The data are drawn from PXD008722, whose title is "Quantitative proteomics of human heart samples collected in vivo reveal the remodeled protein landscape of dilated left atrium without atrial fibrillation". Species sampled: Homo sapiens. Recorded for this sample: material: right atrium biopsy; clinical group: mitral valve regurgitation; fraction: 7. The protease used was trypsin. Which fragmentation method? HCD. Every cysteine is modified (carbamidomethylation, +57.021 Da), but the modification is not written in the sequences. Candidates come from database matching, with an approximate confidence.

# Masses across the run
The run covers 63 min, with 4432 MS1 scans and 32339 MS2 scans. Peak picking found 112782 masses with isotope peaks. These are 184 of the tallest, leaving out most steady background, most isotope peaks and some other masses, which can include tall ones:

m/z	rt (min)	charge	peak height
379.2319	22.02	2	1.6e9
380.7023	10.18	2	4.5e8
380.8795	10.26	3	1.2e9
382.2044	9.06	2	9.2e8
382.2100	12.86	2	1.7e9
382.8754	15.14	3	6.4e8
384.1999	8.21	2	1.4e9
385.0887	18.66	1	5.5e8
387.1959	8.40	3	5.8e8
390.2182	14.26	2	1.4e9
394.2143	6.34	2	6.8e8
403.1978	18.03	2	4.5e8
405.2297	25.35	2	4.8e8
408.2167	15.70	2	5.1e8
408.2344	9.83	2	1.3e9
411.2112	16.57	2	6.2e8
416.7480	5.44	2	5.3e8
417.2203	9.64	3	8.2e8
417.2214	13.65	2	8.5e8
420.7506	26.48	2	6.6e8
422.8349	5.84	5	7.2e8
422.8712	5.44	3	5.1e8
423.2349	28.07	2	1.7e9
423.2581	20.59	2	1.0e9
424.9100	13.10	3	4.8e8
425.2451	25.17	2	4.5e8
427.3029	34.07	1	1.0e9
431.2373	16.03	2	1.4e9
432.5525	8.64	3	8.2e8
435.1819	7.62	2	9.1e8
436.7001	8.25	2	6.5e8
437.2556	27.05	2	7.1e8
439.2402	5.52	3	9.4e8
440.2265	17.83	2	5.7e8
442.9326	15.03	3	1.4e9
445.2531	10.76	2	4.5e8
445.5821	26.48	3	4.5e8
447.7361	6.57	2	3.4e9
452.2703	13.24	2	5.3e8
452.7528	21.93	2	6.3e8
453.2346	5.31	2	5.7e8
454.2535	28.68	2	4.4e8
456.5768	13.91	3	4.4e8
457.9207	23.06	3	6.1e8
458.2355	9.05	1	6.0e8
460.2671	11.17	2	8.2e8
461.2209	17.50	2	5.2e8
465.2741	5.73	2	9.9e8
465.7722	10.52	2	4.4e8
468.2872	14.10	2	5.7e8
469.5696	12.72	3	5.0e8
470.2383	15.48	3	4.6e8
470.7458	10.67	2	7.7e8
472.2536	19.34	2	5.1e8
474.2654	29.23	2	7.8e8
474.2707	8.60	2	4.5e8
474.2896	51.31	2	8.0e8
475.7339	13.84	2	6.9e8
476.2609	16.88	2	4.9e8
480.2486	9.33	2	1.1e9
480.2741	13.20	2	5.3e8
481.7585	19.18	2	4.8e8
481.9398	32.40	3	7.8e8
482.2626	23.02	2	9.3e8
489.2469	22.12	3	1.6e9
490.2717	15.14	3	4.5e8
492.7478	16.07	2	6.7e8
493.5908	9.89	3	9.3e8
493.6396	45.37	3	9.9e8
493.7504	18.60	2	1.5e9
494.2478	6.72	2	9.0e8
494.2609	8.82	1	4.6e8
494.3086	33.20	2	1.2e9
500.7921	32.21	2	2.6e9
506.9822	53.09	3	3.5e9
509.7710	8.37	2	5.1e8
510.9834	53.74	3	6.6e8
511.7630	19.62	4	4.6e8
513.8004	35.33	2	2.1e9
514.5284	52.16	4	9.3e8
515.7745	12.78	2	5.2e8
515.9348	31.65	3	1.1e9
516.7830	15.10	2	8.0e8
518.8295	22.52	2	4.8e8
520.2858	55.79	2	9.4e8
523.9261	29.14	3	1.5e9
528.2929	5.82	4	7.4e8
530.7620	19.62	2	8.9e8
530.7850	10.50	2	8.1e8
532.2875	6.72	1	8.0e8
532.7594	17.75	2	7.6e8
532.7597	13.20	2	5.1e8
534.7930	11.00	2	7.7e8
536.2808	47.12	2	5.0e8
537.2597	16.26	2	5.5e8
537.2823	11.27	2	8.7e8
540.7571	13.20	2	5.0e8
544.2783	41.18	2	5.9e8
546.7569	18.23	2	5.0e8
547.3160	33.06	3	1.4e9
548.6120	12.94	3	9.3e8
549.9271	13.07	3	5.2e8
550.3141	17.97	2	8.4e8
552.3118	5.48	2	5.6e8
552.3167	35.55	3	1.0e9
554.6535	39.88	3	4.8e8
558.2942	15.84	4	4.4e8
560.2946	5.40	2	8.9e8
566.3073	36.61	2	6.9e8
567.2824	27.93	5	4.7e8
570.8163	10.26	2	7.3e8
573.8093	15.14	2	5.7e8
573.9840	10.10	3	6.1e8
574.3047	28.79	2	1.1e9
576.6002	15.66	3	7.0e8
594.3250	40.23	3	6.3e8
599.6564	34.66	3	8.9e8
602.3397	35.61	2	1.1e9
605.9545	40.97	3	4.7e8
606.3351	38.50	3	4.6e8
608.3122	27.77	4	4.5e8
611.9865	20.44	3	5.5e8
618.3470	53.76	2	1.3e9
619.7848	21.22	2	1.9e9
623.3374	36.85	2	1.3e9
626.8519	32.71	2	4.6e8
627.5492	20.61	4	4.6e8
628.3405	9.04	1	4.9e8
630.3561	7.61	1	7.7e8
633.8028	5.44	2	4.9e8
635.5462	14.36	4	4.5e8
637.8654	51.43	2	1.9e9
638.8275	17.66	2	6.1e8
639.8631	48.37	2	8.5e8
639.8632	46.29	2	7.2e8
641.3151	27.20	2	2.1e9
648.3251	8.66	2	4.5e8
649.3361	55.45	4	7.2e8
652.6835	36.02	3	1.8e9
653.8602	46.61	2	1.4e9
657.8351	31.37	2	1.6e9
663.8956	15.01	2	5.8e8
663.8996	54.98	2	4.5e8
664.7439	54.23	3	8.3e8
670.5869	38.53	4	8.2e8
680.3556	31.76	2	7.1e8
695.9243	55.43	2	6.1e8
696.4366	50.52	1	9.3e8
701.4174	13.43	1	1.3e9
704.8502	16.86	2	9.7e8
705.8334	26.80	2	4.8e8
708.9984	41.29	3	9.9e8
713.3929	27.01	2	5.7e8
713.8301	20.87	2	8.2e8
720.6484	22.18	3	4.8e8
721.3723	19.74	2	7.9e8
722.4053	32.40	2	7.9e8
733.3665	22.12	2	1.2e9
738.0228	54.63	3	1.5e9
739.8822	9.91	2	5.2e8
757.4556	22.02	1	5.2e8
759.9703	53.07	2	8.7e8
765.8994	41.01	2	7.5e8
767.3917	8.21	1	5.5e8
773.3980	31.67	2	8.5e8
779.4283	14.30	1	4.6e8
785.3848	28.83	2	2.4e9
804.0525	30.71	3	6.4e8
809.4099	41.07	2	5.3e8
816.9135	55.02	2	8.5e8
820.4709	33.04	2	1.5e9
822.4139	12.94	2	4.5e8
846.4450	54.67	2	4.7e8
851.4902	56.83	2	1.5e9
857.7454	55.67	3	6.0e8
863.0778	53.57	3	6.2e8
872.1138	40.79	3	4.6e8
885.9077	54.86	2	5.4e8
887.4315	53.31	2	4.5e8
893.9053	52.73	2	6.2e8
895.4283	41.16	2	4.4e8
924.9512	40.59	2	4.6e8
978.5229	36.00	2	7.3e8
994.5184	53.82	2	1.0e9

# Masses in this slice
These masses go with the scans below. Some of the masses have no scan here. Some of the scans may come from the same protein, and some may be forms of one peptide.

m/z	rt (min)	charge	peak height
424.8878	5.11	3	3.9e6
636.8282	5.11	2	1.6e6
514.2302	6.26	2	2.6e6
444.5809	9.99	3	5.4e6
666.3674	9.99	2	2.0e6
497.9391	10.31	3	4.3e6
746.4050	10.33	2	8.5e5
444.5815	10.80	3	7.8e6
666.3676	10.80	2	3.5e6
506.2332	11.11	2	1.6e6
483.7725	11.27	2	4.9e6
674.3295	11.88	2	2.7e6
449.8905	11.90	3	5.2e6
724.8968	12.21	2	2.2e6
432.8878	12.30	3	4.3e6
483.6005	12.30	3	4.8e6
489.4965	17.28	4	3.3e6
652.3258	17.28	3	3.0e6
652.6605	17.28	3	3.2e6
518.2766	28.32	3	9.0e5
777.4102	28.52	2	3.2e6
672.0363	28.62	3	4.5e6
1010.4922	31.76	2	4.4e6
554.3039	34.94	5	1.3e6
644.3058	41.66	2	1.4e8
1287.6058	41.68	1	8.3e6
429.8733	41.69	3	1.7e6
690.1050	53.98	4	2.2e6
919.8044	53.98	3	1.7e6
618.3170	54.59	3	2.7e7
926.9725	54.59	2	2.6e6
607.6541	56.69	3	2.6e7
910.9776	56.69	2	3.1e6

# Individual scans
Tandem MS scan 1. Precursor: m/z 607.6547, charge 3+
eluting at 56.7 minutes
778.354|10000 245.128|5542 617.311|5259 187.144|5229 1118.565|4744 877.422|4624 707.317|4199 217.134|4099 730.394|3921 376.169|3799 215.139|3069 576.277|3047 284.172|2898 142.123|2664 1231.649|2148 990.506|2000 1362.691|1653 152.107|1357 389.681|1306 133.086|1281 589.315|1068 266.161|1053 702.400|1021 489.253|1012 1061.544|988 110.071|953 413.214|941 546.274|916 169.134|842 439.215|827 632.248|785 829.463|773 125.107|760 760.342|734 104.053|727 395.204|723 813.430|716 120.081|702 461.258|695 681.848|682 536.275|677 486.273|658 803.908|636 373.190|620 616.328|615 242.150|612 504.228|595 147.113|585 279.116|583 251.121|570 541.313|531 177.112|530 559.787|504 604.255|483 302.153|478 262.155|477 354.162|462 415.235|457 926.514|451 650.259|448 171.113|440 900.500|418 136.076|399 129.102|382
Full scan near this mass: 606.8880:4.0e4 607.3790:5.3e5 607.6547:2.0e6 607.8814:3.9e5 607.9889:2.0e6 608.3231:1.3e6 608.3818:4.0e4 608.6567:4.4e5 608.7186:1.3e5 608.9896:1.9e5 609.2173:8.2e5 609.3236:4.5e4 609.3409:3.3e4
Putative IDs: {"LTPFMLGALVAMYEHK": "99%"}
Explained peaks: y6 = 778.354 | internal-PF = 245.128 | internal-PFMLGA = 617.311 | a2 = 187.144 | y10 = 1118.565 | y7 = 877.422 | y5 = 707.317 | internal-PF-28 = 217.134 | internal-PFM = 376.169 | b2 = 215.139 | y4 = 576.277 | y2 = 284.172 | y11 = 1231.649 | y8 = 990.506 | y12 = 1362.691 | y6^2+ = 389.681 | y2-18 = 266.161 | internal-PFML = 489.253 | y9 = 1061.544 | H immonium = 110.071 | y3 = 413.214 | internal-PFMLG = 546.274 | y7^2+ = 439.215 | y6-18 = 760.342 | M immonium = 104.053 | y3-18 = 395.204 | b8-18 = 813.430 | F immonium = 120.081 | y12^2+ = 681.848 | y14^3+ = 536.275 | y14^2+ = 803.908 | internal-MLGA = 373.190 | y11^2+ = 616.328 | internal-LGA = 242.150 | y1 = 147.113 | internal-FM = 279.116 | internal-FM-28 = 251.121 | y10^2+ = 559.787 | internal-MLG = 302.153 | y5^2+ = 354.162 | internal-LVAM = 415.235 | b9-18 = 926.514 | internal-LG = 171.113 | Y immonium = 136.076 | y1-18 = 129.102

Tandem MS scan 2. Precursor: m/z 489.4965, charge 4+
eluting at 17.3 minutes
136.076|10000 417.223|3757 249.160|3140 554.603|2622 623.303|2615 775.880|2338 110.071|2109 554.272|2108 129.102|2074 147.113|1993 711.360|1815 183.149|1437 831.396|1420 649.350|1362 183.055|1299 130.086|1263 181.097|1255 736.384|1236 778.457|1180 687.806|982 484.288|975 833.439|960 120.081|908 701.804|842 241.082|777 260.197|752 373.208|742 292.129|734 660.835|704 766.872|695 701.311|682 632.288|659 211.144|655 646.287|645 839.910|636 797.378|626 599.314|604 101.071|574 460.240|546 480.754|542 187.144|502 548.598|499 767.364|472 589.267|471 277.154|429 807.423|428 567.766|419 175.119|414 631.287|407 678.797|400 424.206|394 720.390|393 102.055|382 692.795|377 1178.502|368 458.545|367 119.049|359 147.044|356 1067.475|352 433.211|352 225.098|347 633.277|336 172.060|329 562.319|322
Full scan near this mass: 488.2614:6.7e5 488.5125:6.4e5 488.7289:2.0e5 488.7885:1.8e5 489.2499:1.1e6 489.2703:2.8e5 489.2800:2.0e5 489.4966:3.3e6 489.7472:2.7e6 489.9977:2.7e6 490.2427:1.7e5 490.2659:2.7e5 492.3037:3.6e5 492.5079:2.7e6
Putative IDs: {"LYQETAIRDEHDSHIK": "99%"}
Explained peaks: Y immonium = 136.076 | a2 = 249.160 | y13^2+ = 775.880 | H immonium = 110.071 | y1-18 = 129.102 | y1 = 147.113 | y12^2+ = 711.360 | y14-17^2+ = 831.396 | y1-17 = 130.086 | y4 = 484.288 | y2 = 260.197 | internal-YQ = 292.129 | y11^2+ = 660.835 | y13-18^2+ = 766.872 | y14^2+ = 839.910 | y5 = 599.314 | Q immonium = 101.071 | y13-17^2+ = 767.364 | b2 = 277.154 | y7-18^2+ = 424.206 | E immonium = 102.055 | y7^2+ = 433.211 | internal-SH = 225.098

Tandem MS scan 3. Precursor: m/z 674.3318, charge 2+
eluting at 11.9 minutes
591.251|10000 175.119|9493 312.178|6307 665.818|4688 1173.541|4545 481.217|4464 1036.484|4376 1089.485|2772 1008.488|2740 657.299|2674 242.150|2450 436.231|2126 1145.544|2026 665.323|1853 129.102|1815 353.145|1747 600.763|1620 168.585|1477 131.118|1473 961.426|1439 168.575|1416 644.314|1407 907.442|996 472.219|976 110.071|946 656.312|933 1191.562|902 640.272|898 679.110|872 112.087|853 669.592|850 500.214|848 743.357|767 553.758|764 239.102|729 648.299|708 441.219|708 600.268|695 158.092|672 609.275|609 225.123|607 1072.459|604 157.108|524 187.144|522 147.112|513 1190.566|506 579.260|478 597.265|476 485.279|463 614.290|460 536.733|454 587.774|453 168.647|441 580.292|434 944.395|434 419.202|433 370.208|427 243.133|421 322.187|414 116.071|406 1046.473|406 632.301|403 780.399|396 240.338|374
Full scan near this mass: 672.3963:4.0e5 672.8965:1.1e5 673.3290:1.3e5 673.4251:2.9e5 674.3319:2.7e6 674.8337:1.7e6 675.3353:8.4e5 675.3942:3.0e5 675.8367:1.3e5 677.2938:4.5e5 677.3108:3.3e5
Putative IDs: {"LQQW(+31.99)YREHR": "90%"}
Explained peaks: y1 = 175.119 | y2 = 312.178 | precursor-17^2+ = 665.818 | b8 = 1173.541 | y6-17^2+ = 481.217 | b7 = 1036.484 | y7-17 = 1089.485 | a7 = 1008.488 | b2 = 242.150 | a8 = 1145.544 | precursor-18^2+ = 665.323 | y6-17 = 961.426 | b6 = 907.442 | H immonium = 110.071 | R-17 immonium = 112.087 | y5-17 = 743.357 | y7^2+ = 553.758 | y3 = 441.219 | y1-17 = 158.092 | y8-17^2+ = 609.275 | b2-17 = 225.123 | y1-18 = 157.108 | y4-17 = 580.292 | b3 = 370.208

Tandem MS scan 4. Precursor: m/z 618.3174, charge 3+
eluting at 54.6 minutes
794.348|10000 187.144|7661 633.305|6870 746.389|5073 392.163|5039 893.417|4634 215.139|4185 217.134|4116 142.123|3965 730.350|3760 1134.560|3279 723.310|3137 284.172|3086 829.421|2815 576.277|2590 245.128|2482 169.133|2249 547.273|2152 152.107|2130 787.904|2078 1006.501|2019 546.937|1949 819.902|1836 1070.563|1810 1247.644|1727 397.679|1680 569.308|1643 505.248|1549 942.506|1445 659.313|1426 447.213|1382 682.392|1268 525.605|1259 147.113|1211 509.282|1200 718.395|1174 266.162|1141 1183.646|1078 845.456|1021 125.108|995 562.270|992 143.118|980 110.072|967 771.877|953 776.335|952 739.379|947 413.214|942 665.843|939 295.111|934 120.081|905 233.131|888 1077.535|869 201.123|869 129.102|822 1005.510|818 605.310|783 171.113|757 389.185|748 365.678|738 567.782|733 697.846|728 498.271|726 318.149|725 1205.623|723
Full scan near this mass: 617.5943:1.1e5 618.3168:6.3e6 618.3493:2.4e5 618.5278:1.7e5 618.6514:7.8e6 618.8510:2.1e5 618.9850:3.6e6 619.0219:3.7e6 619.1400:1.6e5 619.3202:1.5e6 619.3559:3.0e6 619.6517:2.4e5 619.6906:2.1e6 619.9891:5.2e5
Against scan 1, this peptide measures about 31.99 Da heavier. Shared peaks include scan 1's b2, y1, y2, y3 and y4. Moved by the same mass, divided by the ion's charge: scan 1's y12^2+ to 697.846, y14^2+ to 819.902, y14^3+ to 546.937.
Putative IDs: {"LTPFM(+15.99)LGALVAM(+15.99)YEHK": "99%"}
Explained peaks: y6 = 794.348 | a2 = 187.144 | internal-PFM(+15.99)LGA = 633.305 | internal-PFM(+15.99) = 392.163 | y7 = 893.417 | b2 = 215.139 | internal-PF-28 = 217.134 | y6-64 = 730.350 | y10 = 1134.560 | y5 = 723.310 | y2 = 284.172 | b8-18 = 829.421 | y4 = 576.277 | internal-PF = 245.128 | y14^3+ M+1 = 547.273 | y14-64^2+ = 787.904 | y8 = 1006.501 | y14^3+ = 546.937 | y14^2+ = 819.902 | y10-64 = 1070.563 | y11 = 1247.644 | y6^2+ = 397.679 | internal-PFM(+15.99)L = 505.248 | b9-18 = 942.506 | y5-64 = 659.313 | y7^2+ = 447.213 | y1 = 147.113 | y2-18 = 266.162 | y11-64 = 1183.646 | internal-PFM(+15.99)LG = 562.270 | internal-LG-28 = 143.118 | H immonium = 110.072 | y6-18 = 776.335 | y3 = 413.214 | y12-64^2+ = 665.843 | internal-FM(+15.99) = 295.111 | F immonium = 120.081 | y9 = 1077.535 | y1-18 = 129.102 | internal-LG = 171.113 | internal-M(+15.99)LGA = 389.185 | y6-64^2+ = 365.678 | y10^2+ = 567.782 | y12^2+ = 697.846 | internal-M(+15.99)LG = 318.149

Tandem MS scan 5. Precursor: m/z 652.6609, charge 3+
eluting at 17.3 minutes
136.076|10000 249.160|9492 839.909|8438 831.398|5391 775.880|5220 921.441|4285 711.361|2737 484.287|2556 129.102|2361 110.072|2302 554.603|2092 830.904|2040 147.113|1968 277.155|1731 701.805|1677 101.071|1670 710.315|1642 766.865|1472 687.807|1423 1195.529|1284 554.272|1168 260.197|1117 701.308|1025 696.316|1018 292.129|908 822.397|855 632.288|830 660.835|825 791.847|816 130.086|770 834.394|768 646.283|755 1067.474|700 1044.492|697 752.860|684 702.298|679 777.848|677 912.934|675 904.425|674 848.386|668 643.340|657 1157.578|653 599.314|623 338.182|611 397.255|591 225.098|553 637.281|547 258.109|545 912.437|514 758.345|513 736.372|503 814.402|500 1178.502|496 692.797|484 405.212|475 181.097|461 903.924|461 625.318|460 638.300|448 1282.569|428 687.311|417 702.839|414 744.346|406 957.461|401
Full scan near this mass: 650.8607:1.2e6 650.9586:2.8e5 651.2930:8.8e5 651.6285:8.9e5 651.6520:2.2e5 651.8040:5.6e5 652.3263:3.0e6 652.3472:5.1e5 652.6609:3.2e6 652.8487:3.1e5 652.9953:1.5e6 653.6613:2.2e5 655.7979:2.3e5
Putative IDs: {"LYQETAIRDEHDSHIK as its M+1 isotope": "99%"}
Explained peaks: Y immonium = 136.076 | a2 = 249.160 | y14^2+ = 839.909 | y14-17^2+ = 831.398 | y13^2+ = 775.880 | y15^2+ = 921.441 | y12^2+ = 711.361 | y4 = 484.287 | y1-18 = 129.102 | H immonium = 110.072 | y14-18^2+ = 830.904 | y1 = 147.113 | b2 = 277.155 | Q immonium = 101.071 | y2 = 260.197 | internal-YQ = 292.129 | y11^2+ = 660.835 | y1-17 = 130.086 | y15-17^2+ = 912.934 | b14^2+ = 848.386 | y5 = 599.314 | internal-SHI = 338.182 | y3 = 397.255 | internal-SH = 225.098 | internal-QE = 258.109 | y15-18^2+ = 912.437 | y6 = 736.372 | b3 = 405.212 | y10^2+ = 625.318

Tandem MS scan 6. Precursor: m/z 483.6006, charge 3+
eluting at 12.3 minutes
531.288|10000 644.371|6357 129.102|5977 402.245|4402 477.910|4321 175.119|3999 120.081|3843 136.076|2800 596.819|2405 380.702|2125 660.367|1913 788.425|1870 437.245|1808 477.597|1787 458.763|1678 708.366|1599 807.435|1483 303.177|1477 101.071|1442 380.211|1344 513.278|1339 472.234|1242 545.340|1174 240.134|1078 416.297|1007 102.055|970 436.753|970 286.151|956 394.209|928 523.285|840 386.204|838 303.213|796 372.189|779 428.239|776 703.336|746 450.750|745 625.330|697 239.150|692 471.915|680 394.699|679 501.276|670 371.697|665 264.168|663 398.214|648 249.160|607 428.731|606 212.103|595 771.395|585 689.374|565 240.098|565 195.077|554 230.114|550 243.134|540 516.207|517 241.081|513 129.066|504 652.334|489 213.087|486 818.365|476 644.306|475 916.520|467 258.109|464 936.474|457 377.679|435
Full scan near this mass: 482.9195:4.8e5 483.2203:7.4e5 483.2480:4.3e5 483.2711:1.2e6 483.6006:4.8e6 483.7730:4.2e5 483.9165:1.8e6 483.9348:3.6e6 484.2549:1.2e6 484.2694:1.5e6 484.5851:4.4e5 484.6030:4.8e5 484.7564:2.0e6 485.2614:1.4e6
Putative IDs: {"QKKQEYLEVQR": "99%"}
Explained peaks: y4 = 531.288 | y5 = 644.371 | y3 = 402.245 | y1 = 175.119 | b2-18^2+ = 120.081 | Y immonium = 136.076 | y9^2+ = 596.819 | precursor-18^3+ = 477.597 | y6 = 807.435 | y2 = 303.177 | a1 = 101.071 | y4-18 = 513.278 | b2-17 = 240.134 | E immonium = 102.055 | y2-17 = 286.151 | b6-18^2+ = 394.209 | internal-KQE = 386.204 | b7-18^2+ = 450.750 | b5-17 = 625.330 | b2-18 = 239.150 | b6-17^2+ = 394.699 | y9^3+ = 398.214 | internal-LE = 243.134 | y7 = 936.474
Probably mixed in: QEFEKQDELKR (3+, m/z 483.92): b2 = 258.109 | y2 = 303.213 | y3 = 416.297 | y4 = 545.340 | y5 = 660.367 | y6 = 788.425 | y7 = 916.520

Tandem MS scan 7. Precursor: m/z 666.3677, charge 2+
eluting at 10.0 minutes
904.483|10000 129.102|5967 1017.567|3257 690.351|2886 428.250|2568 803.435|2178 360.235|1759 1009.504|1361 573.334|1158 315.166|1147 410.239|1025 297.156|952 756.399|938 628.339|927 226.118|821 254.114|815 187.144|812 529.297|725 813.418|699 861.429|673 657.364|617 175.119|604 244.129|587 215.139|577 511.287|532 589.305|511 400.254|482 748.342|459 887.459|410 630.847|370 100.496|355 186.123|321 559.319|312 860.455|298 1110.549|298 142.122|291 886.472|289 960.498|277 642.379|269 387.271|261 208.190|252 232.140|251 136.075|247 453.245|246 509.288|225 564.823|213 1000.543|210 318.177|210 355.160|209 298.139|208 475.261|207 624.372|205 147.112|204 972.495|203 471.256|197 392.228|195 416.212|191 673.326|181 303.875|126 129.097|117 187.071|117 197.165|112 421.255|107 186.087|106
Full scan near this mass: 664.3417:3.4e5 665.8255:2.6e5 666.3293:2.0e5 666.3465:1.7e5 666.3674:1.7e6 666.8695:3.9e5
Putative IDs: {"AN(+0.98)KITITNDKGR": "99%"}
Explained peaks: y8 = 904.483 | y9 = 1017.567 | y6 = 690.351 | b4 = 428.250 | y7 = 803.435 | y3 = 360.235 | y10^2+ = 573.334 | b3 = 315.166 | b4-18 = 410.239 | b3-18 = 297.156 | internal-IT-28 = 187.144 | b5 = 529.297 | precursor-18^2+ = 657.364 | y1 = 175.119 | internal-N(+0.98)K = 244.129 | internal-IT = 215.139 | b5-18 = 511.287 | y5 = 589.305 | a4 = 400.254 | y8-17 = 887.459 | y11^2+ = 630.847 | internal-KG = 186.123 | y8-18 = 886.472 | b6 = 642.379 | y2 = 232.140 | y9^2+ = 509.288 | y10-17^2+ = 564.823 | y9-17 = 1000.543 | b3-17 = 298.139 | y4 = 475.261 | b6-18 = 624.372 | b9 = 972.495 | y6-17 = 673.326 | b2 = 187.071

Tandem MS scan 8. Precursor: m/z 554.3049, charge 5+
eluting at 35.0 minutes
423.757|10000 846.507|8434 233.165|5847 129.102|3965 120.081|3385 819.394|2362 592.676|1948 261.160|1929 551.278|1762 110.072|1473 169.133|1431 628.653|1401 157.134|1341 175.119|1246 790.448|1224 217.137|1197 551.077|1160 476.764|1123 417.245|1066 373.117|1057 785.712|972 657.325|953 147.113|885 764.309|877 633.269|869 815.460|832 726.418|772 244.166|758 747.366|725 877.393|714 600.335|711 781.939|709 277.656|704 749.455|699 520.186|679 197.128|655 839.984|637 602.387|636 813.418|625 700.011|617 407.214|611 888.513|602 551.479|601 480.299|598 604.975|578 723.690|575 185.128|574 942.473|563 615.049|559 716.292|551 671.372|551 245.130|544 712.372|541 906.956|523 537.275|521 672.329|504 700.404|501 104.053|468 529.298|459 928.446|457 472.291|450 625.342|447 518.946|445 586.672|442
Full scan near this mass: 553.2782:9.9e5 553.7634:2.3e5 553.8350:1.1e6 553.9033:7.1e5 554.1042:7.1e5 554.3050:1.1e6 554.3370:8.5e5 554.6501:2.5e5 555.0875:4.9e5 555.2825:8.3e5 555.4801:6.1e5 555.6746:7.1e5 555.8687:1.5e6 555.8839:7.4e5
Putative IDs: {"MIPCDFLIPVQTQHPIRKGLHHK as its M+2 isotope": "90%"}
Explained peaks: y1-18 = 129.102 | F immonium = 120.081 | y15^3+ = 592.676 | H immonium = 110.072 | y13^2+ = 790.448 | a2 = 217.137 | y1 = 147.113 | b6 = 764.309 | y12^2+ = 726.418 | b7 = 877.393 | y13-17^2+ = 781.939 | y14^2+ = 839.984 | y15^2+ = 888.513 | b2 = 245.130 | M immonium = 104.053

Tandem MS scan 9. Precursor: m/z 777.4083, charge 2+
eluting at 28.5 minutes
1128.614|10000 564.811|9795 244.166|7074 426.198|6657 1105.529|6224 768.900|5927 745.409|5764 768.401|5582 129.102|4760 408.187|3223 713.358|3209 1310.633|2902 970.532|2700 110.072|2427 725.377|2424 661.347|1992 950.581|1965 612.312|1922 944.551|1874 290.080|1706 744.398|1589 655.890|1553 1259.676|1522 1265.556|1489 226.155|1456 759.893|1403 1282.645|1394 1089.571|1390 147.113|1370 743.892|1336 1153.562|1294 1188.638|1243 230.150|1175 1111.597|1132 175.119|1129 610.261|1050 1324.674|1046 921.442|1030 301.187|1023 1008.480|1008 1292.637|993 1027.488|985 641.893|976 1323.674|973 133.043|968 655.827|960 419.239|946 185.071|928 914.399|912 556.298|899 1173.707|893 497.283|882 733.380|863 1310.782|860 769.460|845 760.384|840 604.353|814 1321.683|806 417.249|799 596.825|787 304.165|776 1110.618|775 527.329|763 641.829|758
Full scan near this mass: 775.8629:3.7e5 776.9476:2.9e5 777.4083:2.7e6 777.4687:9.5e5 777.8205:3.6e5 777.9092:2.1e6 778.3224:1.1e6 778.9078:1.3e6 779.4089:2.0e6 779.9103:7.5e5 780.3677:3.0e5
Putative IDs: unknown

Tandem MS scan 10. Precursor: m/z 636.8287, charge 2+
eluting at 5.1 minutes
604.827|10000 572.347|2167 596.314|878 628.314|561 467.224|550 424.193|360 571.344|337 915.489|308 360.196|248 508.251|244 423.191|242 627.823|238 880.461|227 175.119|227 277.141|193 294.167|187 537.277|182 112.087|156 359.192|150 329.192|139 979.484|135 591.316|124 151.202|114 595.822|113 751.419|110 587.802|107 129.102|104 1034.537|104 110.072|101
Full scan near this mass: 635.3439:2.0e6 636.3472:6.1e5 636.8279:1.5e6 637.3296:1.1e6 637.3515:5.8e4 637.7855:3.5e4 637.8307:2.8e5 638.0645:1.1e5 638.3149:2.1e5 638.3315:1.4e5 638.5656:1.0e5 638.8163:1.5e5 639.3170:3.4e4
Putative IDs: {"HRISKEEAM(+15.99)R": "90%"}
Explained peaks: precursor-64^2+ = 604.827 | precursor-17^2+ = 628.314 | y8-64 = 915.489 | precursor-18^2+ = 627.823 | b7 = 880.461 | y1 = 175.119 | b2-17 = 277.141 | b2 = 294.167 | R-17 immonium = 112.087 | y3-64 = 329.192 | y8 = 979.484 | b6 = 751.419 | b9-64 = 1034.537 | H immonium = 110.072

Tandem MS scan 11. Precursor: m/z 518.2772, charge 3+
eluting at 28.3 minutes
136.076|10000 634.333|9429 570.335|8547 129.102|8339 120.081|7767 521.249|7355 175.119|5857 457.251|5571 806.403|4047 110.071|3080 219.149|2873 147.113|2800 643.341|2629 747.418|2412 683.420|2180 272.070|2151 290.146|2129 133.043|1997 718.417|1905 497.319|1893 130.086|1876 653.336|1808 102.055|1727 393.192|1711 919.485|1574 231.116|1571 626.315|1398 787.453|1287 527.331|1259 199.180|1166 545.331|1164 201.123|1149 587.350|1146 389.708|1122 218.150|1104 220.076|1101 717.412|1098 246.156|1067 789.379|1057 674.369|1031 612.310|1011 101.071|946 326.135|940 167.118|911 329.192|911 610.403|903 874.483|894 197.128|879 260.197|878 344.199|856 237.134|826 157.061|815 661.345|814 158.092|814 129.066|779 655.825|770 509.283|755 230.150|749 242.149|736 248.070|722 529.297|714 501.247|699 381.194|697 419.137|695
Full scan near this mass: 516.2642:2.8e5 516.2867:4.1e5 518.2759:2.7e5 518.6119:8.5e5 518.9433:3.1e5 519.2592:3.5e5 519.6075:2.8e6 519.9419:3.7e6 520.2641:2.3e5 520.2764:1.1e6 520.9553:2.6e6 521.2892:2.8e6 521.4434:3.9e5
Putative IDs: {"TKAVENYLIQM(+15.99)AR": "99%"}
Explained peaks: Y immonium = 136.076 | y5 = 634.333 | y5-64 = 570.335 | y4 = 521.249 | y1 = 175.119 | y4-64 = 457.251 | b7 = 806.403 | b6 = 643.341 | y6 = 747.418 | y6-64 = 683.420 | y11-18^2+ = 653.336 | E immonium = 102.055 | y3 = 393.192 | b8 = 919.485 | b6-17 = 626.315 | y2 = 246.156 | b7-17 = 789.379 | Q immonium = 101.071 | y3-64 = 329.192 | y1-17 = 158.092 | b2 = 230.150 | b5 = 529.297

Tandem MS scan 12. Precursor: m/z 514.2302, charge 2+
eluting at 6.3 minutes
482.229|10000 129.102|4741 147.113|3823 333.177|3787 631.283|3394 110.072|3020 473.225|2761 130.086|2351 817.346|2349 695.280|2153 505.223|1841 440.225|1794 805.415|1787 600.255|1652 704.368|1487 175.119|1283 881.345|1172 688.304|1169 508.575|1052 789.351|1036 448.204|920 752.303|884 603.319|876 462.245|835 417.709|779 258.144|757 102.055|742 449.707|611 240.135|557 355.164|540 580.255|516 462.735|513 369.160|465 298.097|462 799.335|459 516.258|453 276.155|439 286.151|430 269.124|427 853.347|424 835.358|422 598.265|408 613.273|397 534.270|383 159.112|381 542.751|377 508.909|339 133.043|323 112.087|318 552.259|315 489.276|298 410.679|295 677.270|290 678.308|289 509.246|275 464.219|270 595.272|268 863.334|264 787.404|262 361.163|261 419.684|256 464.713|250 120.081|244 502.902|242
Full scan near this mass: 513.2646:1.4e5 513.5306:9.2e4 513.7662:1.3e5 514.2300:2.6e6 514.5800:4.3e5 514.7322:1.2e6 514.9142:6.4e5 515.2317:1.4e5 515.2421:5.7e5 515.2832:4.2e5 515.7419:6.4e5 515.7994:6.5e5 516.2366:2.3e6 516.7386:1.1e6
Putative IDs: {"ERM(+15.99)FN(+0.98)GEK": "99%"}
Explained peaks: precursor-64^2+ = 482.229 | y1-18 = 129.102 | y1 = 147.113 | y3 = 333.177 | b5-64 = 631.283 | y1-17 = 130.086 | b7-64 = 817.346 | b5 = 695.280 | precursor-18^2+ = 505.223 | b7 = 881.345 | b6-64 = 688.304 | y4 = 448.204 | b6 = 752.303 | y7-64^2+ = 417.709 | y2-18 = 258.144 | a1 = 102.055 | y7^2+ = 449.707 | b4 = 580.255 | b4-64 = 516.258 | y2 = 276.155 | b2 = 286.151 | b2-17 = 269.124 | a7 = 853.347 | R-17 immonium = 112.087 | a4 = 552.259 | b5-18 = 677.270 | y6-64 = 678.308 | y5 = 595.272 | b7-18 = 863.334 | F immonium = 120.081

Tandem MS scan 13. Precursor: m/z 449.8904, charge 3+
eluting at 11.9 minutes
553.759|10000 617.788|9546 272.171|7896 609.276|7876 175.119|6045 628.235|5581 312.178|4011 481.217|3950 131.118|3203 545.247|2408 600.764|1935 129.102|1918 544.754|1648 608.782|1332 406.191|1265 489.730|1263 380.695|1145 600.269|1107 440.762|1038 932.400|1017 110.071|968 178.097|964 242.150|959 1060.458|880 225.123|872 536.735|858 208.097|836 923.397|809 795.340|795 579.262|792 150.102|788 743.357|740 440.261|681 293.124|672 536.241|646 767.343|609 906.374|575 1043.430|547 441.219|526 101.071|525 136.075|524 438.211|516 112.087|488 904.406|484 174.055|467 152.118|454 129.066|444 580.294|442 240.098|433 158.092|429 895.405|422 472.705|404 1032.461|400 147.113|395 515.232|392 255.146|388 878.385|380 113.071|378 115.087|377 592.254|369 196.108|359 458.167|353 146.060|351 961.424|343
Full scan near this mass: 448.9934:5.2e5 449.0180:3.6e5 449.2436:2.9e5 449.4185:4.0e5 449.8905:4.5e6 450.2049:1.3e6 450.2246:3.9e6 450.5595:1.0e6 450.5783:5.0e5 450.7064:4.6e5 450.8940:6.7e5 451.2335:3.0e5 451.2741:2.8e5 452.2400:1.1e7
Same neutral mass as scan 3, at another charge and at about the same time. The peaks in common include scan 3's b2, y1, y2, y3 and y7^2+.
Putative IDs: {"LQQW(+31.99)YREHR": "90%"}
Explained peaks: y7^2+ = 553.759 | y8^2+ = 617.788 | y8-17^2+ = 609.276 | y1 = 175.119 | y2 = 312.178 | y6-17^2+ = 481.217 | y7-17^2+ = 545.247 | y7-18^2+ = 544.754 | y8-18^2+ = 608.782 | y6^2+ = 489.730 | y5^2+ = 380.695 | H immonium = 110.071 | b2 = 242.150 | b2-17 = 225.123 | y5-17 = 743.357 | y3 = 441.219 | Q immonium = 101.071 | Y immonium = 136.075 | R-17 immonium = 112.087 | y4-17 = 580.294 | y1-17 = 158.092 | y6-17 = 961.424

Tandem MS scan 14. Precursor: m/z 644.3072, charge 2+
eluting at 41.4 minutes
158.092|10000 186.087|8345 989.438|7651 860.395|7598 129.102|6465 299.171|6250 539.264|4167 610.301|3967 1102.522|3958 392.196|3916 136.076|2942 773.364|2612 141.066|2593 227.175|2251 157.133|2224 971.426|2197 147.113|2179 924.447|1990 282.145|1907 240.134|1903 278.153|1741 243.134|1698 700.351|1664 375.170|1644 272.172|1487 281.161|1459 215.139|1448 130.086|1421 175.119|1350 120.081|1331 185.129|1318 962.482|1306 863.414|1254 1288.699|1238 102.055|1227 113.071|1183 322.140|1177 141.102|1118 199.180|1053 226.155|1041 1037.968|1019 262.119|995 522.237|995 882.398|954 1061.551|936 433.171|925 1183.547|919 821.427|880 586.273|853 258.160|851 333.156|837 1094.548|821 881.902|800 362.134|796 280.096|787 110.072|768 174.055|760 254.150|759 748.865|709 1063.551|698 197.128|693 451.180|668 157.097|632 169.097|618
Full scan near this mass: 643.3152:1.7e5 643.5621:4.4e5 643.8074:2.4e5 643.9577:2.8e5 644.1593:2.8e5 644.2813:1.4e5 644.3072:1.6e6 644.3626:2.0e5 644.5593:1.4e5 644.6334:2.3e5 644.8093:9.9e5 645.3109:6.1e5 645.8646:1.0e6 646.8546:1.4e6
Putative IDs: {"NALESYAFNMK": "99%"}
Explained peaks: a2 = 158.092 | b2 = 186.087 | y8 = 989.438 | y7 = 860.395 | y1-18 = 129.102 | b3 = 299.171 | y4 = 539.264 | y5 = 610.301 | y9 = 1102.522 | y3 = 392.196 | Y immonium = 136.076 | y6 = 773.364 | internal-AL-28 = 157.133 | y8-18 = 971.426 | y1 = 147.113 | b3-17 = 282.145 | y2 = 278.153 | internal-LE = 243.134 | y3-17 = 375.170 | b3-18 = 281.161 | internal-LE-28 = 215.139 | y1-17 = 130.086 | F immonium = 120.081 | internal-AL = 185.129 | E immonium = 102.055 | internal-SYA = 322.140 | internal-FN = 262.119 | y4-17 = 522.237 | internal-AFN = 333.156 | internal-ESYA = 451.180

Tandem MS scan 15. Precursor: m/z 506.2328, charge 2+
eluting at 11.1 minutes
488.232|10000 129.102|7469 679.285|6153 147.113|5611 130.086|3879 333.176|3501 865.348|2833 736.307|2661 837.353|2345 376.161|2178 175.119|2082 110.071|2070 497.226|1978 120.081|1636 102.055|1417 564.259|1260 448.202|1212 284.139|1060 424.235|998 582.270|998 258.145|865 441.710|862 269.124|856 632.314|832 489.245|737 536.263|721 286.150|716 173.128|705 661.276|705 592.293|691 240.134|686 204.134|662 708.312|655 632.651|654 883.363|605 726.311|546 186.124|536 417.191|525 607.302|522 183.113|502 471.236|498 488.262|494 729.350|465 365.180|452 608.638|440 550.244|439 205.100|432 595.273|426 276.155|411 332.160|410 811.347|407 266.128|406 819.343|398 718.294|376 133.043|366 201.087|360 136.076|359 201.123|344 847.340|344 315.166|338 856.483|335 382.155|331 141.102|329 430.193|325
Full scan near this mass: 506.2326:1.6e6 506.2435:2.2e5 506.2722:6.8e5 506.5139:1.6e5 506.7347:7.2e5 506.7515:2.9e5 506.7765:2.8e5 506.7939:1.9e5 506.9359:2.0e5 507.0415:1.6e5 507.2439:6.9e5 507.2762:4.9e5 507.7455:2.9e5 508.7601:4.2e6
Against scan 12, the neutral mass is about 15.99 Da lighter. The peaks in common include that scan's b2, y1, y2, y3, y4 and y5. Shifted by that mass, divided by the ion's charge: that scan's b4 to 564.259, b5 to 679.285, b6 to 736.307, b7 to 865.348, y7^2+ to 441.710.
Putative IDs: {"ERMFN(+0.98)GEK": "99%"}
Explained peaks: y1-18 = 129.102 | b5 = 679.285 | y1 = 147.113 | y1-17 = 130.086 | y3 = 333.176 | b7 = 865.348 | b6 = 736.307 | a7 = 837.353 | precursor-18^2+ = 497.226 | F immonium = 120.081 | a1 = 102.055 | b4 = 564.259 | y4 = 448.202 | y2-18 = 258.145 | y7^2+ = 441.710 | b2-17 = 269.124 | a4 = 536.263 | b2 = 286.150 | b5-18 = 661.276 | a6 = 708.312 | y6 = 726.311 | b3 = 417.191 | internal-RMFN(+0.98) = 550.244 | y5 = 595.273 | y2 = 276.155 | b6-18 = 718.294 | b7-18 = 847.340 | y3-18 = 315.166 | y4-18 = 430.193

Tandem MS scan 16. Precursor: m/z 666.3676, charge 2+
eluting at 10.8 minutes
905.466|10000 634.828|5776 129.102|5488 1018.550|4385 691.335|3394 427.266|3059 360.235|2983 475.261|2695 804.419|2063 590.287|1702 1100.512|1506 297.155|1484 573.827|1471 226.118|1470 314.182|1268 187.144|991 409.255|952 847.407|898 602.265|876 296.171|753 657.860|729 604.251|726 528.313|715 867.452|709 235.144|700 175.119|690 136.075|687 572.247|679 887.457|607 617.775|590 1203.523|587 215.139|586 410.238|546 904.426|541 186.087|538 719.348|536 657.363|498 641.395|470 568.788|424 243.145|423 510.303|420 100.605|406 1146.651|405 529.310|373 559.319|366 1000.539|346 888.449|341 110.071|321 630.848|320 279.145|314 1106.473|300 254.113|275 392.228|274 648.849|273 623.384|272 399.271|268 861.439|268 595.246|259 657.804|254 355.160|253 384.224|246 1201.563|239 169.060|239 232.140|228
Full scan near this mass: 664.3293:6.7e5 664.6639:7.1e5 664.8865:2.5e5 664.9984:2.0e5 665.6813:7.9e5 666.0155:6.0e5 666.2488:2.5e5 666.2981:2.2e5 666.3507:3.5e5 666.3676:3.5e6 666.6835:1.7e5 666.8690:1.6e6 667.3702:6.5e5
Same precursor as scan 7. A modification may sit on another residue here, which would move the fragments between the two sites. Recurring here: that scan's y1, y2, y3, y4 and y11^2+.
Putative IDs: {"ANKITITN(+0.98)DKGR": "99%"}
Explained peaks: y8 = 905.466 | y9 = 1018.550 | y6 = 691.335 | b4 = 427.266 | y3 = 360.235 | y4 = 475.261 | y7 = 804.419 | y5 = 590.287 | b3-17 = 297.155 | y10^2+ = 573.827 | b3 = 314.182 | internal-IT-28 = 187.144 | b4-18 = 409.255 | b3-18 = 296.171 | precursor-18^2+ M+1 = 657.860 | b5 = 528.313 | y1 = 175.119 | y8-18 = 887.457 | internal-IT = 215.139 | b4-17 = 410.238 | b2 = 186.087 | precursor-18^2+ = 657.363 | b6 = 641.395 | internal-NK = 243.145 | b5-18 = 510.303 | y10 = 1146.651 | y9-18 = 1000.539 | y8-17 = 888.449 | y11^2+ = 630.848 | b6-18 = 623.384 | a4 = 399.271 | b2-17 = 169.060 | y2 = 232.140

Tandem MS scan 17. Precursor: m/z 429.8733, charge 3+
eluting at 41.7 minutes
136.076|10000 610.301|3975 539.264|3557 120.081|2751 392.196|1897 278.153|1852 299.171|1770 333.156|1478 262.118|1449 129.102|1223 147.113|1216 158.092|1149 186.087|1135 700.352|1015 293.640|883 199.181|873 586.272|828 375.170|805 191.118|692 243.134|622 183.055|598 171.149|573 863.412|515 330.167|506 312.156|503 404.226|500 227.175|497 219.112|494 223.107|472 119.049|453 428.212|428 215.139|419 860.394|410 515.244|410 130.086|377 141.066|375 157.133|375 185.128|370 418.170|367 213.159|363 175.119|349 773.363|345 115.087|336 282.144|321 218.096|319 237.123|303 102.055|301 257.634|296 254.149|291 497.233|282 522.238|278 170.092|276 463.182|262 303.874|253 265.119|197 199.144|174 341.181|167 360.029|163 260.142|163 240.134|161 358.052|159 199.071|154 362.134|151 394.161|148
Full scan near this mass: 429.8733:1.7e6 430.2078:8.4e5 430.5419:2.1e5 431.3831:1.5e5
The same neutral mass as scan 14, in a different charge state and at about the same time. Recurring here: scan 14's b3, y1, y2, y3, y4, y5, y6 and y7.
Putative IDs: {"NALESYAFNMK": "99%"}
Explained peaks: Y immonium = 136.076 | y5 = 610.301 | y4 = 539.264 | F immonium = 120.081 | y3 = 392.196 | y2 = 278.153 | b3 = 299.171 | internal-AFN = 333.156 | internal-FN = 262.118 | y1-18 = 129.102 | y1 = 147.113 | a2 = 158.092 | b2 = 186.087 | y3-17 = 375.170 | internal-AF-28 = 191.118 | internal-LE = 243.134 | internal-LES = 330.167 | internal-LES-18 = 312.156 | internal-AF = 219.112 | b4 = 428.212 | internal-LE-28 = 215.139 | y7 = 860.394 | b5 = 515.244 | y1-17 = 130.086 | internal-AL-28 = 157.133 | internal-AL = 185.128 | y6 = 773.363 | b3-17 = 282.144 | E immonium = 102.055 | b5-18 = 497.233 | y4-17 = 522.238 | y2-18 = 260.142

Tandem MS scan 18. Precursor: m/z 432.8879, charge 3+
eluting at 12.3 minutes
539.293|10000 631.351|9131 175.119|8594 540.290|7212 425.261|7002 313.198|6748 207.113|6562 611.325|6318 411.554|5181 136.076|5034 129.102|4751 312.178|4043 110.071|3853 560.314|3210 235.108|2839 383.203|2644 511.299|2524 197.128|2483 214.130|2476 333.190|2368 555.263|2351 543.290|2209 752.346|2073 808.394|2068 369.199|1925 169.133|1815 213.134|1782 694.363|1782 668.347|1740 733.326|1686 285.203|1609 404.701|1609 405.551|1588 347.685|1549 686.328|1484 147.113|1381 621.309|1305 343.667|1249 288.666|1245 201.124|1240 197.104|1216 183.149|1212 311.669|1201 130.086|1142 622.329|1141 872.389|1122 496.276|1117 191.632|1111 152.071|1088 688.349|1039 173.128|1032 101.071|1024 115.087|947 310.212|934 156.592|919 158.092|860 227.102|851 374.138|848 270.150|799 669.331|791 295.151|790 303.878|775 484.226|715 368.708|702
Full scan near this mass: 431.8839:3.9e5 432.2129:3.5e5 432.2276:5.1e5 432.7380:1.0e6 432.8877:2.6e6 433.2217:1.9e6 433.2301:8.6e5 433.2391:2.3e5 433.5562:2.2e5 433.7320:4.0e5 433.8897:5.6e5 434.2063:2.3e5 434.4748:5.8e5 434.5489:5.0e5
Putative IDs: {"GRVPEM(+15.99)ADLHR": "99%"}
Explained peaks: b5 = 539.293 | y1 = 175.119 | y4 = 540.290 | y3 = 425.261 | b3 = 313.198 | y5 = 611.325 | precursor-64^3+ = 411.554 | y2 = 312.178 | H immonium = 110.071 | a5 = 511.299 | internal-VP = 197.128 | b2 = 214.130 | b8-64 = 808.394 | internal-VP-28 = 169.133 | y3^2+ = 213.134 | y6-64 = 694.363 | a3 = 285.203 | b6 = 686.328 | b6^2+ = 343.667 | b2-17 = 197.104 | b6-64 = 622.329 | b8 = 872.389 | y2^2+ = 156.592 | y1-17 = 158.092 | internal-PE = 227.102 | internal-PEM(+15.99) = 374.138 | b5^2+ = 270.150 | y2-17 = 295.151

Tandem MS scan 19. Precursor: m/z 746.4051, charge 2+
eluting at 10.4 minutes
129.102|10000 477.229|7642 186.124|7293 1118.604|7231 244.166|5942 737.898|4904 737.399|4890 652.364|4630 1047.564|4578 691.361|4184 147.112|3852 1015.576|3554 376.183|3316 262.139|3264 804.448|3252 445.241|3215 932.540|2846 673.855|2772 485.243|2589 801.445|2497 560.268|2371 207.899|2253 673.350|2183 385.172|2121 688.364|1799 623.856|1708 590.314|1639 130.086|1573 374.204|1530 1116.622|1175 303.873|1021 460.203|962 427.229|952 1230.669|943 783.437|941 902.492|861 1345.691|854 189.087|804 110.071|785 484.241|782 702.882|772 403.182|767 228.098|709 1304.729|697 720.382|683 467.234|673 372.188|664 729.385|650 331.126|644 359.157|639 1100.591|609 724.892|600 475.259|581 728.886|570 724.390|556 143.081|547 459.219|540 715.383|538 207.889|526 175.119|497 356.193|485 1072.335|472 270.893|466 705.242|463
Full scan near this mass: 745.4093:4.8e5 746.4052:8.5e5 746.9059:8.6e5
Putative IDs: {"STGKAN(+0.98)KITITNDK": "99%"}
Explained peaks: y1-18 = 129.102 | y4 = 477.229 | internal-GK = 186.124 | y10 = 1118.604 | precursor-17^2+ = 737.898 | precursor-18^2+ = 737.399 | y12^2+ = 652.364 | y9 = 1047.564 | y6 = 691.361 | y1 = 147.112 | b10 = 1015.576 | y3 = 376.183 | y2 = 262.139 | y7 = 804.448 | b5 = 445.241 | y8 = 932.540 | b13^2+ M+1 = 673.855 | b8 = 801.445 | b6 = 560.268 | b13^2+ = 673.350 | b7 = 688.364 | y11^2+ = 623.856 | y5 = 590.314 | y1-17 = 130.086 | b4 = 374.204 | b11 = 1116.622 | y4-17 = 460.203 | b5-18 = 427.229 | b12 = 1230.669 | b8-18 = 783.437 | b9 = 902.492 | b13 = 1345.691 | b2 = 189.087 | y13^2+ = 702.882 | b3-18 = 228.098 | internal-GKAN(+0.98) = 372.188 | internal-TND = 331.126 | y3-17 = 359.157 | y10-18 = 1100.591 | y4-18 = 459.219 | b4-18 = 356.193

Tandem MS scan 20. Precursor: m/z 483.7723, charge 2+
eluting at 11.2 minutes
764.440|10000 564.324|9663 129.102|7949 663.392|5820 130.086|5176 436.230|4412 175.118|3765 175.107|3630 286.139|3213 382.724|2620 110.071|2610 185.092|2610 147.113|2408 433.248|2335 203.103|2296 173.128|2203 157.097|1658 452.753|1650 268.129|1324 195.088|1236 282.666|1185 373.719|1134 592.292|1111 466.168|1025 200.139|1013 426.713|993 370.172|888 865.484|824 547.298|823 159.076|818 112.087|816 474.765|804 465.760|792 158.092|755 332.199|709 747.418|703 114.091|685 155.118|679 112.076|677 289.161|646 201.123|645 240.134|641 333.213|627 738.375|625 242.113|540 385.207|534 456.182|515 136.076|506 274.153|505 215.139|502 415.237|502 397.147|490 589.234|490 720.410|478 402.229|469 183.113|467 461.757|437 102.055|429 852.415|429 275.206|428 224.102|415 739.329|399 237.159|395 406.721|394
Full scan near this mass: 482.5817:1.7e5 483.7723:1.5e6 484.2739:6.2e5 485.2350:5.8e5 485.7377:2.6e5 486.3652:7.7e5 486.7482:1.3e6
Putative IDs: {"TTTVKFNR": "99%"}
Explained peaks: y6 = 764.440 | y4 = 564.324 | y5 = 663.392 | y3 = 436.230 | y1 = 175.118 | a2 = 175.107 | b3-18 = 286.139 | y6^2+ = 382.724 | b2-18 = 185.092 | y7^2+ = 433.248 | b2 = 203.103 | internal-TV-28 = 173.128 | y4^2+ = 282.666 | y6-18^2+ = 373.719 | y7 = 865.484 | y4-17 = 547.298 | R-17 immonium = 112.087 | precursor-18^2+ = 474.765 | y1-17 = 158.092 | y5^2+ = 332.199 | y6-17 = 747.418 | y2 = 289.161 | internal-TV = 201.123 | b4-18 = 385.207 | y4-17^2+ = 274.153 | internal-TV-18 = 183.113

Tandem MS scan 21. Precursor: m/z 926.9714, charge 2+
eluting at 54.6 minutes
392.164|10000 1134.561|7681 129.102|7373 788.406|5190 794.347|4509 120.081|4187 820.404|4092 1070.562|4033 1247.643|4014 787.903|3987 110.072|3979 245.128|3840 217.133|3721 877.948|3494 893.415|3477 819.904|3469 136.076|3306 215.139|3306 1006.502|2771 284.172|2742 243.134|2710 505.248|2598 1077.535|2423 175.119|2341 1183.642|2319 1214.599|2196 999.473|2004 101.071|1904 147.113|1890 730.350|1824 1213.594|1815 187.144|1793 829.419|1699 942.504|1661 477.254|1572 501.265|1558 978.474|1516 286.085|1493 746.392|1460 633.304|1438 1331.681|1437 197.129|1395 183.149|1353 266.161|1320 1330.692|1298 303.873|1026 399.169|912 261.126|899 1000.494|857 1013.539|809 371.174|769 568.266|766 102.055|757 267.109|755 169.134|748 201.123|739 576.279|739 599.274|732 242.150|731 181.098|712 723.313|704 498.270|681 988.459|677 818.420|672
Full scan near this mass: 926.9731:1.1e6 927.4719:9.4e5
Same neutral mass as scan 4, at another charge and at about the same time. Recurring here: scan 4's y5, y6, y7, y8, y9, y10, y11 and y14^2+.
Putative IDs: {"LTPFM(+15.99)LGALVAM(+15.99)YEHK": "99%"}
Explained peaks: internal-PFM(+15.99) = 392.164 | y10 = 1134.561 | y1-18 = 129.102 | y14-64^2+ M+1 = 788.406 | y6 = 794.347 | F immonium = 120.081 | y14^2+ M+1 = 820.404 | y10-64 = 1070.562 | y11 = 1247.643 | y14-64^2+ = 787.903 | H immonium = 110.072 | y7 = 893.415 | y14^2+ = 819.904 | Y immonium = 136.076 | b2 = 215.139 | y8 = 1006.502 | y2 = 284.172 | internal-PFM(+15.99)L = 505.248 | y9 = 1077.535 | y11-64 = 1183.642 | y1 = 147.113 | y6-64 = 730.350 | a2 = 187.144 | b8-18 = 829.419 | b9-18 = 942.504 | internal-PFM(+15.99)LGA = 633.304 | b2-18 = 197.129 | y2-18 = 266.161 | y9-64 = 1013.539 | E immonium = 102.055 | y4 = 576.279 | internal-LGA = 242.150 | y5 = 723.313

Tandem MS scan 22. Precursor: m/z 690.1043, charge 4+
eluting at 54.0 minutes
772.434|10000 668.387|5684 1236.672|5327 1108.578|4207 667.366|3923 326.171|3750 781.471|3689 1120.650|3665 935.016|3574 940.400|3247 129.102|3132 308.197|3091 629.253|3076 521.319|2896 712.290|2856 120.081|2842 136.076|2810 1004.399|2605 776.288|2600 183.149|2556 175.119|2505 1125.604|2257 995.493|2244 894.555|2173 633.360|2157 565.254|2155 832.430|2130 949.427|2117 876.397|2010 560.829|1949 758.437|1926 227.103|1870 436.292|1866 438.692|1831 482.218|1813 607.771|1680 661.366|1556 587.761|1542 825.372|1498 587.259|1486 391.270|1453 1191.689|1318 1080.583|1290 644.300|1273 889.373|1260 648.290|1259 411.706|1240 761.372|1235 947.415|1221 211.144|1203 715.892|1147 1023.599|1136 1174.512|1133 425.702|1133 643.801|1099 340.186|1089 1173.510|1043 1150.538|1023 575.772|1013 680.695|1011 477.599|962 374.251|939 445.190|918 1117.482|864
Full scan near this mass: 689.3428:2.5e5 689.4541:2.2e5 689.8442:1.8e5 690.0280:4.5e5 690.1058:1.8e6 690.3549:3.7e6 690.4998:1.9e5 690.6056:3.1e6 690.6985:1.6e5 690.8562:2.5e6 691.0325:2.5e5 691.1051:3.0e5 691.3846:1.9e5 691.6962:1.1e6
Putative IDs: {"YLRLDGNYLKPPIPLDLM(+15.99)M(+15.99)CFR": "99%"}
Explained peaks: b13^2+ = 772.434 | b10 = 1236.672 | b9 = 1108.578 | b11^2+ = 667.366 | internal-PLD = 326.171 | b16^2+ = 935.016 | y7-64 = 940.400 | internal-PPI = 308.197 | y4 = 629.253 | y5-64 = 712.290 | F immonium = 120.081 | Y immonium = 136.076 | y7 = 1004.399 | y5 = 776.288 | internal-PI-28 = 183.149 | y1 = 175.119 | b8 = 995.493 | internal-PPIPLD = 633.360 | y4-64 = 565.254 | b7 = 832.430 | internal-LKPP = 436.292 | y3 = 482.218 | y9^2+ = 607.771 | b5 = 661.366 | y6-64 = 825.372 | a9 = 1080.583 | y6 = 889.373 | y12^2+ = 761.372 | internal-PI = 211.144 | b12^2+ = 715.892 | y9-64 = 1150.538 | y9-64^2+ = 575.772 | b12^3+ = 477.599 | y6^2+ = 445.190 | y8 = 1117.482

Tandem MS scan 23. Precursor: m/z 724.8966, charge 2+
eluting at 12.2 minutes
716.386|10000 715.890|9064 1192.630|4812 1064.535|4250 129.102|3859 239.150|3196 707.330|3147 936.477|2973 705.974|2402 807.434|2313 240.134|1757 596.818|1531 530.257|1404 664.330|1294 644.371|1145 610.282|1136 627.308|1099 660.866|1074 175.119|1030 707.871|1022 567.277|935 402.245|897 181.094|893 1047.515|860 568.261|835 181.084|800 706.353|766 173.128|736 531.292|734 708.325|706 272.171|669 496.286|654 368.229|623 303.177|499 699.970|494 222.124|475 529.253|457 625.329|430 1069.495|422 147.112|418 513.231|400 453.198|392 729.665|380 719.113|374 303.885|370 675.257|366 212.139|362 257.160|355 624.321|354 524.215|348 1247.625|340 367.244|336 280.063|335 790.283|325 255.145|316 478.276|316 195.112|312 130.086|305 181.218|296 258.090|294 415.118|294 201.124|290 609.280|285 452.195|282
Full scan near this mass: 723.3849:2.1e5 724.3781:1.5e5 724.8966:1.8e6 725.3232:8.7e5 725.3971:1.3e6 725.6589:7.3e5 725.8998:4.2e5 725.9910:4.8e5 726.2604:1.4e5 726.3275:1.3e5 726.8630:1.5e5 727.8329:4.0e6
Same neutral mass as scan 6, in a different charge state and at about the same time. The peaks in common include that scan's y1, y2, y3, y4, y5, y6, y7 and y9^2+.
Putative IDs: {"QKKQEYLEVQR": "99%"}
Explained peaks: precursor-17^2+ = 716.386 | precursor-18^2+ = 715.890 | y9 = 1192.630 | y8 = 1064.535 | b2-18 = 239.150 | y7 = 936.477 | y6 = 807.434 | b2-17 = 240.134 | y9^2+ = 596.818 | y5 = 644.371 | y10^2+ = 660.866 | y1 = 175.119 | y3 = 402.245 | y8-17 = 1047.515 | y4 = 531.292 | b4-17 = 496.286 | b3-17 = 368.229 | y2 = 303.177 | b5-17 = 625.329 | b2 = 257.160 | b3-18 = 367.244

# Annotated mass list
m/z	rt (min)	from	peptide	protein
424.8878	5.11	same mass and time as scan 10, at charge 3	HRISKEEAM(+15.99)R	RPL11
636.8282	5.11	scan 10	HRISKEEAM(+15.99)R	RPL11
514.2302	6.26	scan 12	ERM(+15.99)FN(+0.98)GEK	GPI
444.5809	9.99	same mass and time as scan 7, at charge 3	AN(+0.98)KITITNDKGR	HSPA1A (or a close relative)
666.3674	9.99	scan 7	AN(+0.98)KITITNDKGR	HSPA1A (or a close relative)
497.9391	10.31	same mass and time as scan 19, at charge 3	STGKAN(+0.98)KITITNDK	HSPA1A (or a close relative)
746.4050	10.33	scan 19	STGKAN(+0.98)KITITNDK	HSPA1A (or a close relative)
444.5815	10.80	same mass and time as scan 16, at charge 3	ANKITITN(+0.98)DKGR	HSPA1A (or a close relative)
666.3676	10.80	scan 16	ANKITITN(+0.98)DKGR	HSPA1A (or a close relative)
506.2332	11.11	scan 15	ERMFN(+0.98)GEK	GPI
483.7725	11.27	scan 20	TTTVKFNR	PDCD5
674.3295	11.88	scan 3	LQQW(+31.99)YREHR	GPI
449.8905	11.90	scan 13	LQQW(+31.99)YREHR	GPI
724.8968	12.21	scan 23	QKKQEYLEVQR	HGS
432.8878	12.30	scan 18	GRVPEM(+15.99)ADLHR	SKIC2
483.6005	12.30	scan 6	QKKQEYLEVQR	HGS
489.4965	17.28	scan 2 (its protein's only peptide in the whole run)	LYQETAIRDEHDSHIK	MACF1 (rests on one peptide)
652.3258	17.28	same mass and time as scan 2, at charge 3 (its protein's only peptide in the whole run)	LYQETAIRDEHDSHIK	MACF1 (rests on one peptide)
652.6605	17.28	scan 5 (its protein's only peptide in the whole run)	LYQETAIRDEHDSHIK as its M+1 isotope	MACF1 (rests on one peptide)
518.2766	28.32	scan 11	TKAVENYLIQM(+15.99)AR	PDCD5
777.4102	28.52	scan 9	unassigned	-
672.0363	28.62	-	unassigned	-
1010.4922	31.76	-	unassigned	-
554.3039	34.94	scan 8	MIPCDFLIPVQTQHPIRKGLHHK as its M+2 isotope	GPI
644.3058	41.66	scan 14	NALESYAFNMK	HSPA1A (or a close relative)
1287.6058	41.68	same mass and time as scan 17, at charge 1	NALESYAFNMK	HSPA1A (or a close relative)
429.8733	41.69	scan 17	NALESYAFNMK	HSPA1A (or a close relative)
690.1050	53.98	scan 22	YLRLDGNYLKPPIPLDLM(+15.99)M(+15.99)CFR	PRELP
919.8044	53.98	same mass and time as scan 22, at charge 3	YLRLDGNYLKPPIPLDLM(+15.99)M(+15.99)CFR	PRELP
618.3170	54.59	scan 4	LTPFM(+15.99)LGALVAM(+15.99)YEHK	GPI
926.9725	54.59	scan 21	LTPFM(+15.99)LGALVAM(+15.99)YEHK	GPI
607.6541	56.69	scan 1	LTPFMLGALVAMYEHK	GPI
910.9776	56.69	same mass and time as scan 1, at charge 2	LTPFMLGALVAMYEHK	GPI

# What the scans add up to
- Scans 1, 3, 4, 8, 12, 13, 15 and 21: 4 peptides of Glucose-6-phosphate isomerase (GPI, P06744). These scans cover residues 13-21, 82-89, 401-423 and 482-497 of its 558 residues.
- Scans 7, 14, 16, 17 and 19: 3 peptides of Heat shock 70 kDa protein 1A (HSPA1A, P0DMV8). These scans cover residues 494-509 and 540-550 of its 641 residues. Each could also come from a close relative.
- Scans 11 and 20: 2 peptides of Programmed cell death protein 5 (PDCD5, O14737). These scans cover residues 67-79 and 106-113 of its 125 residues.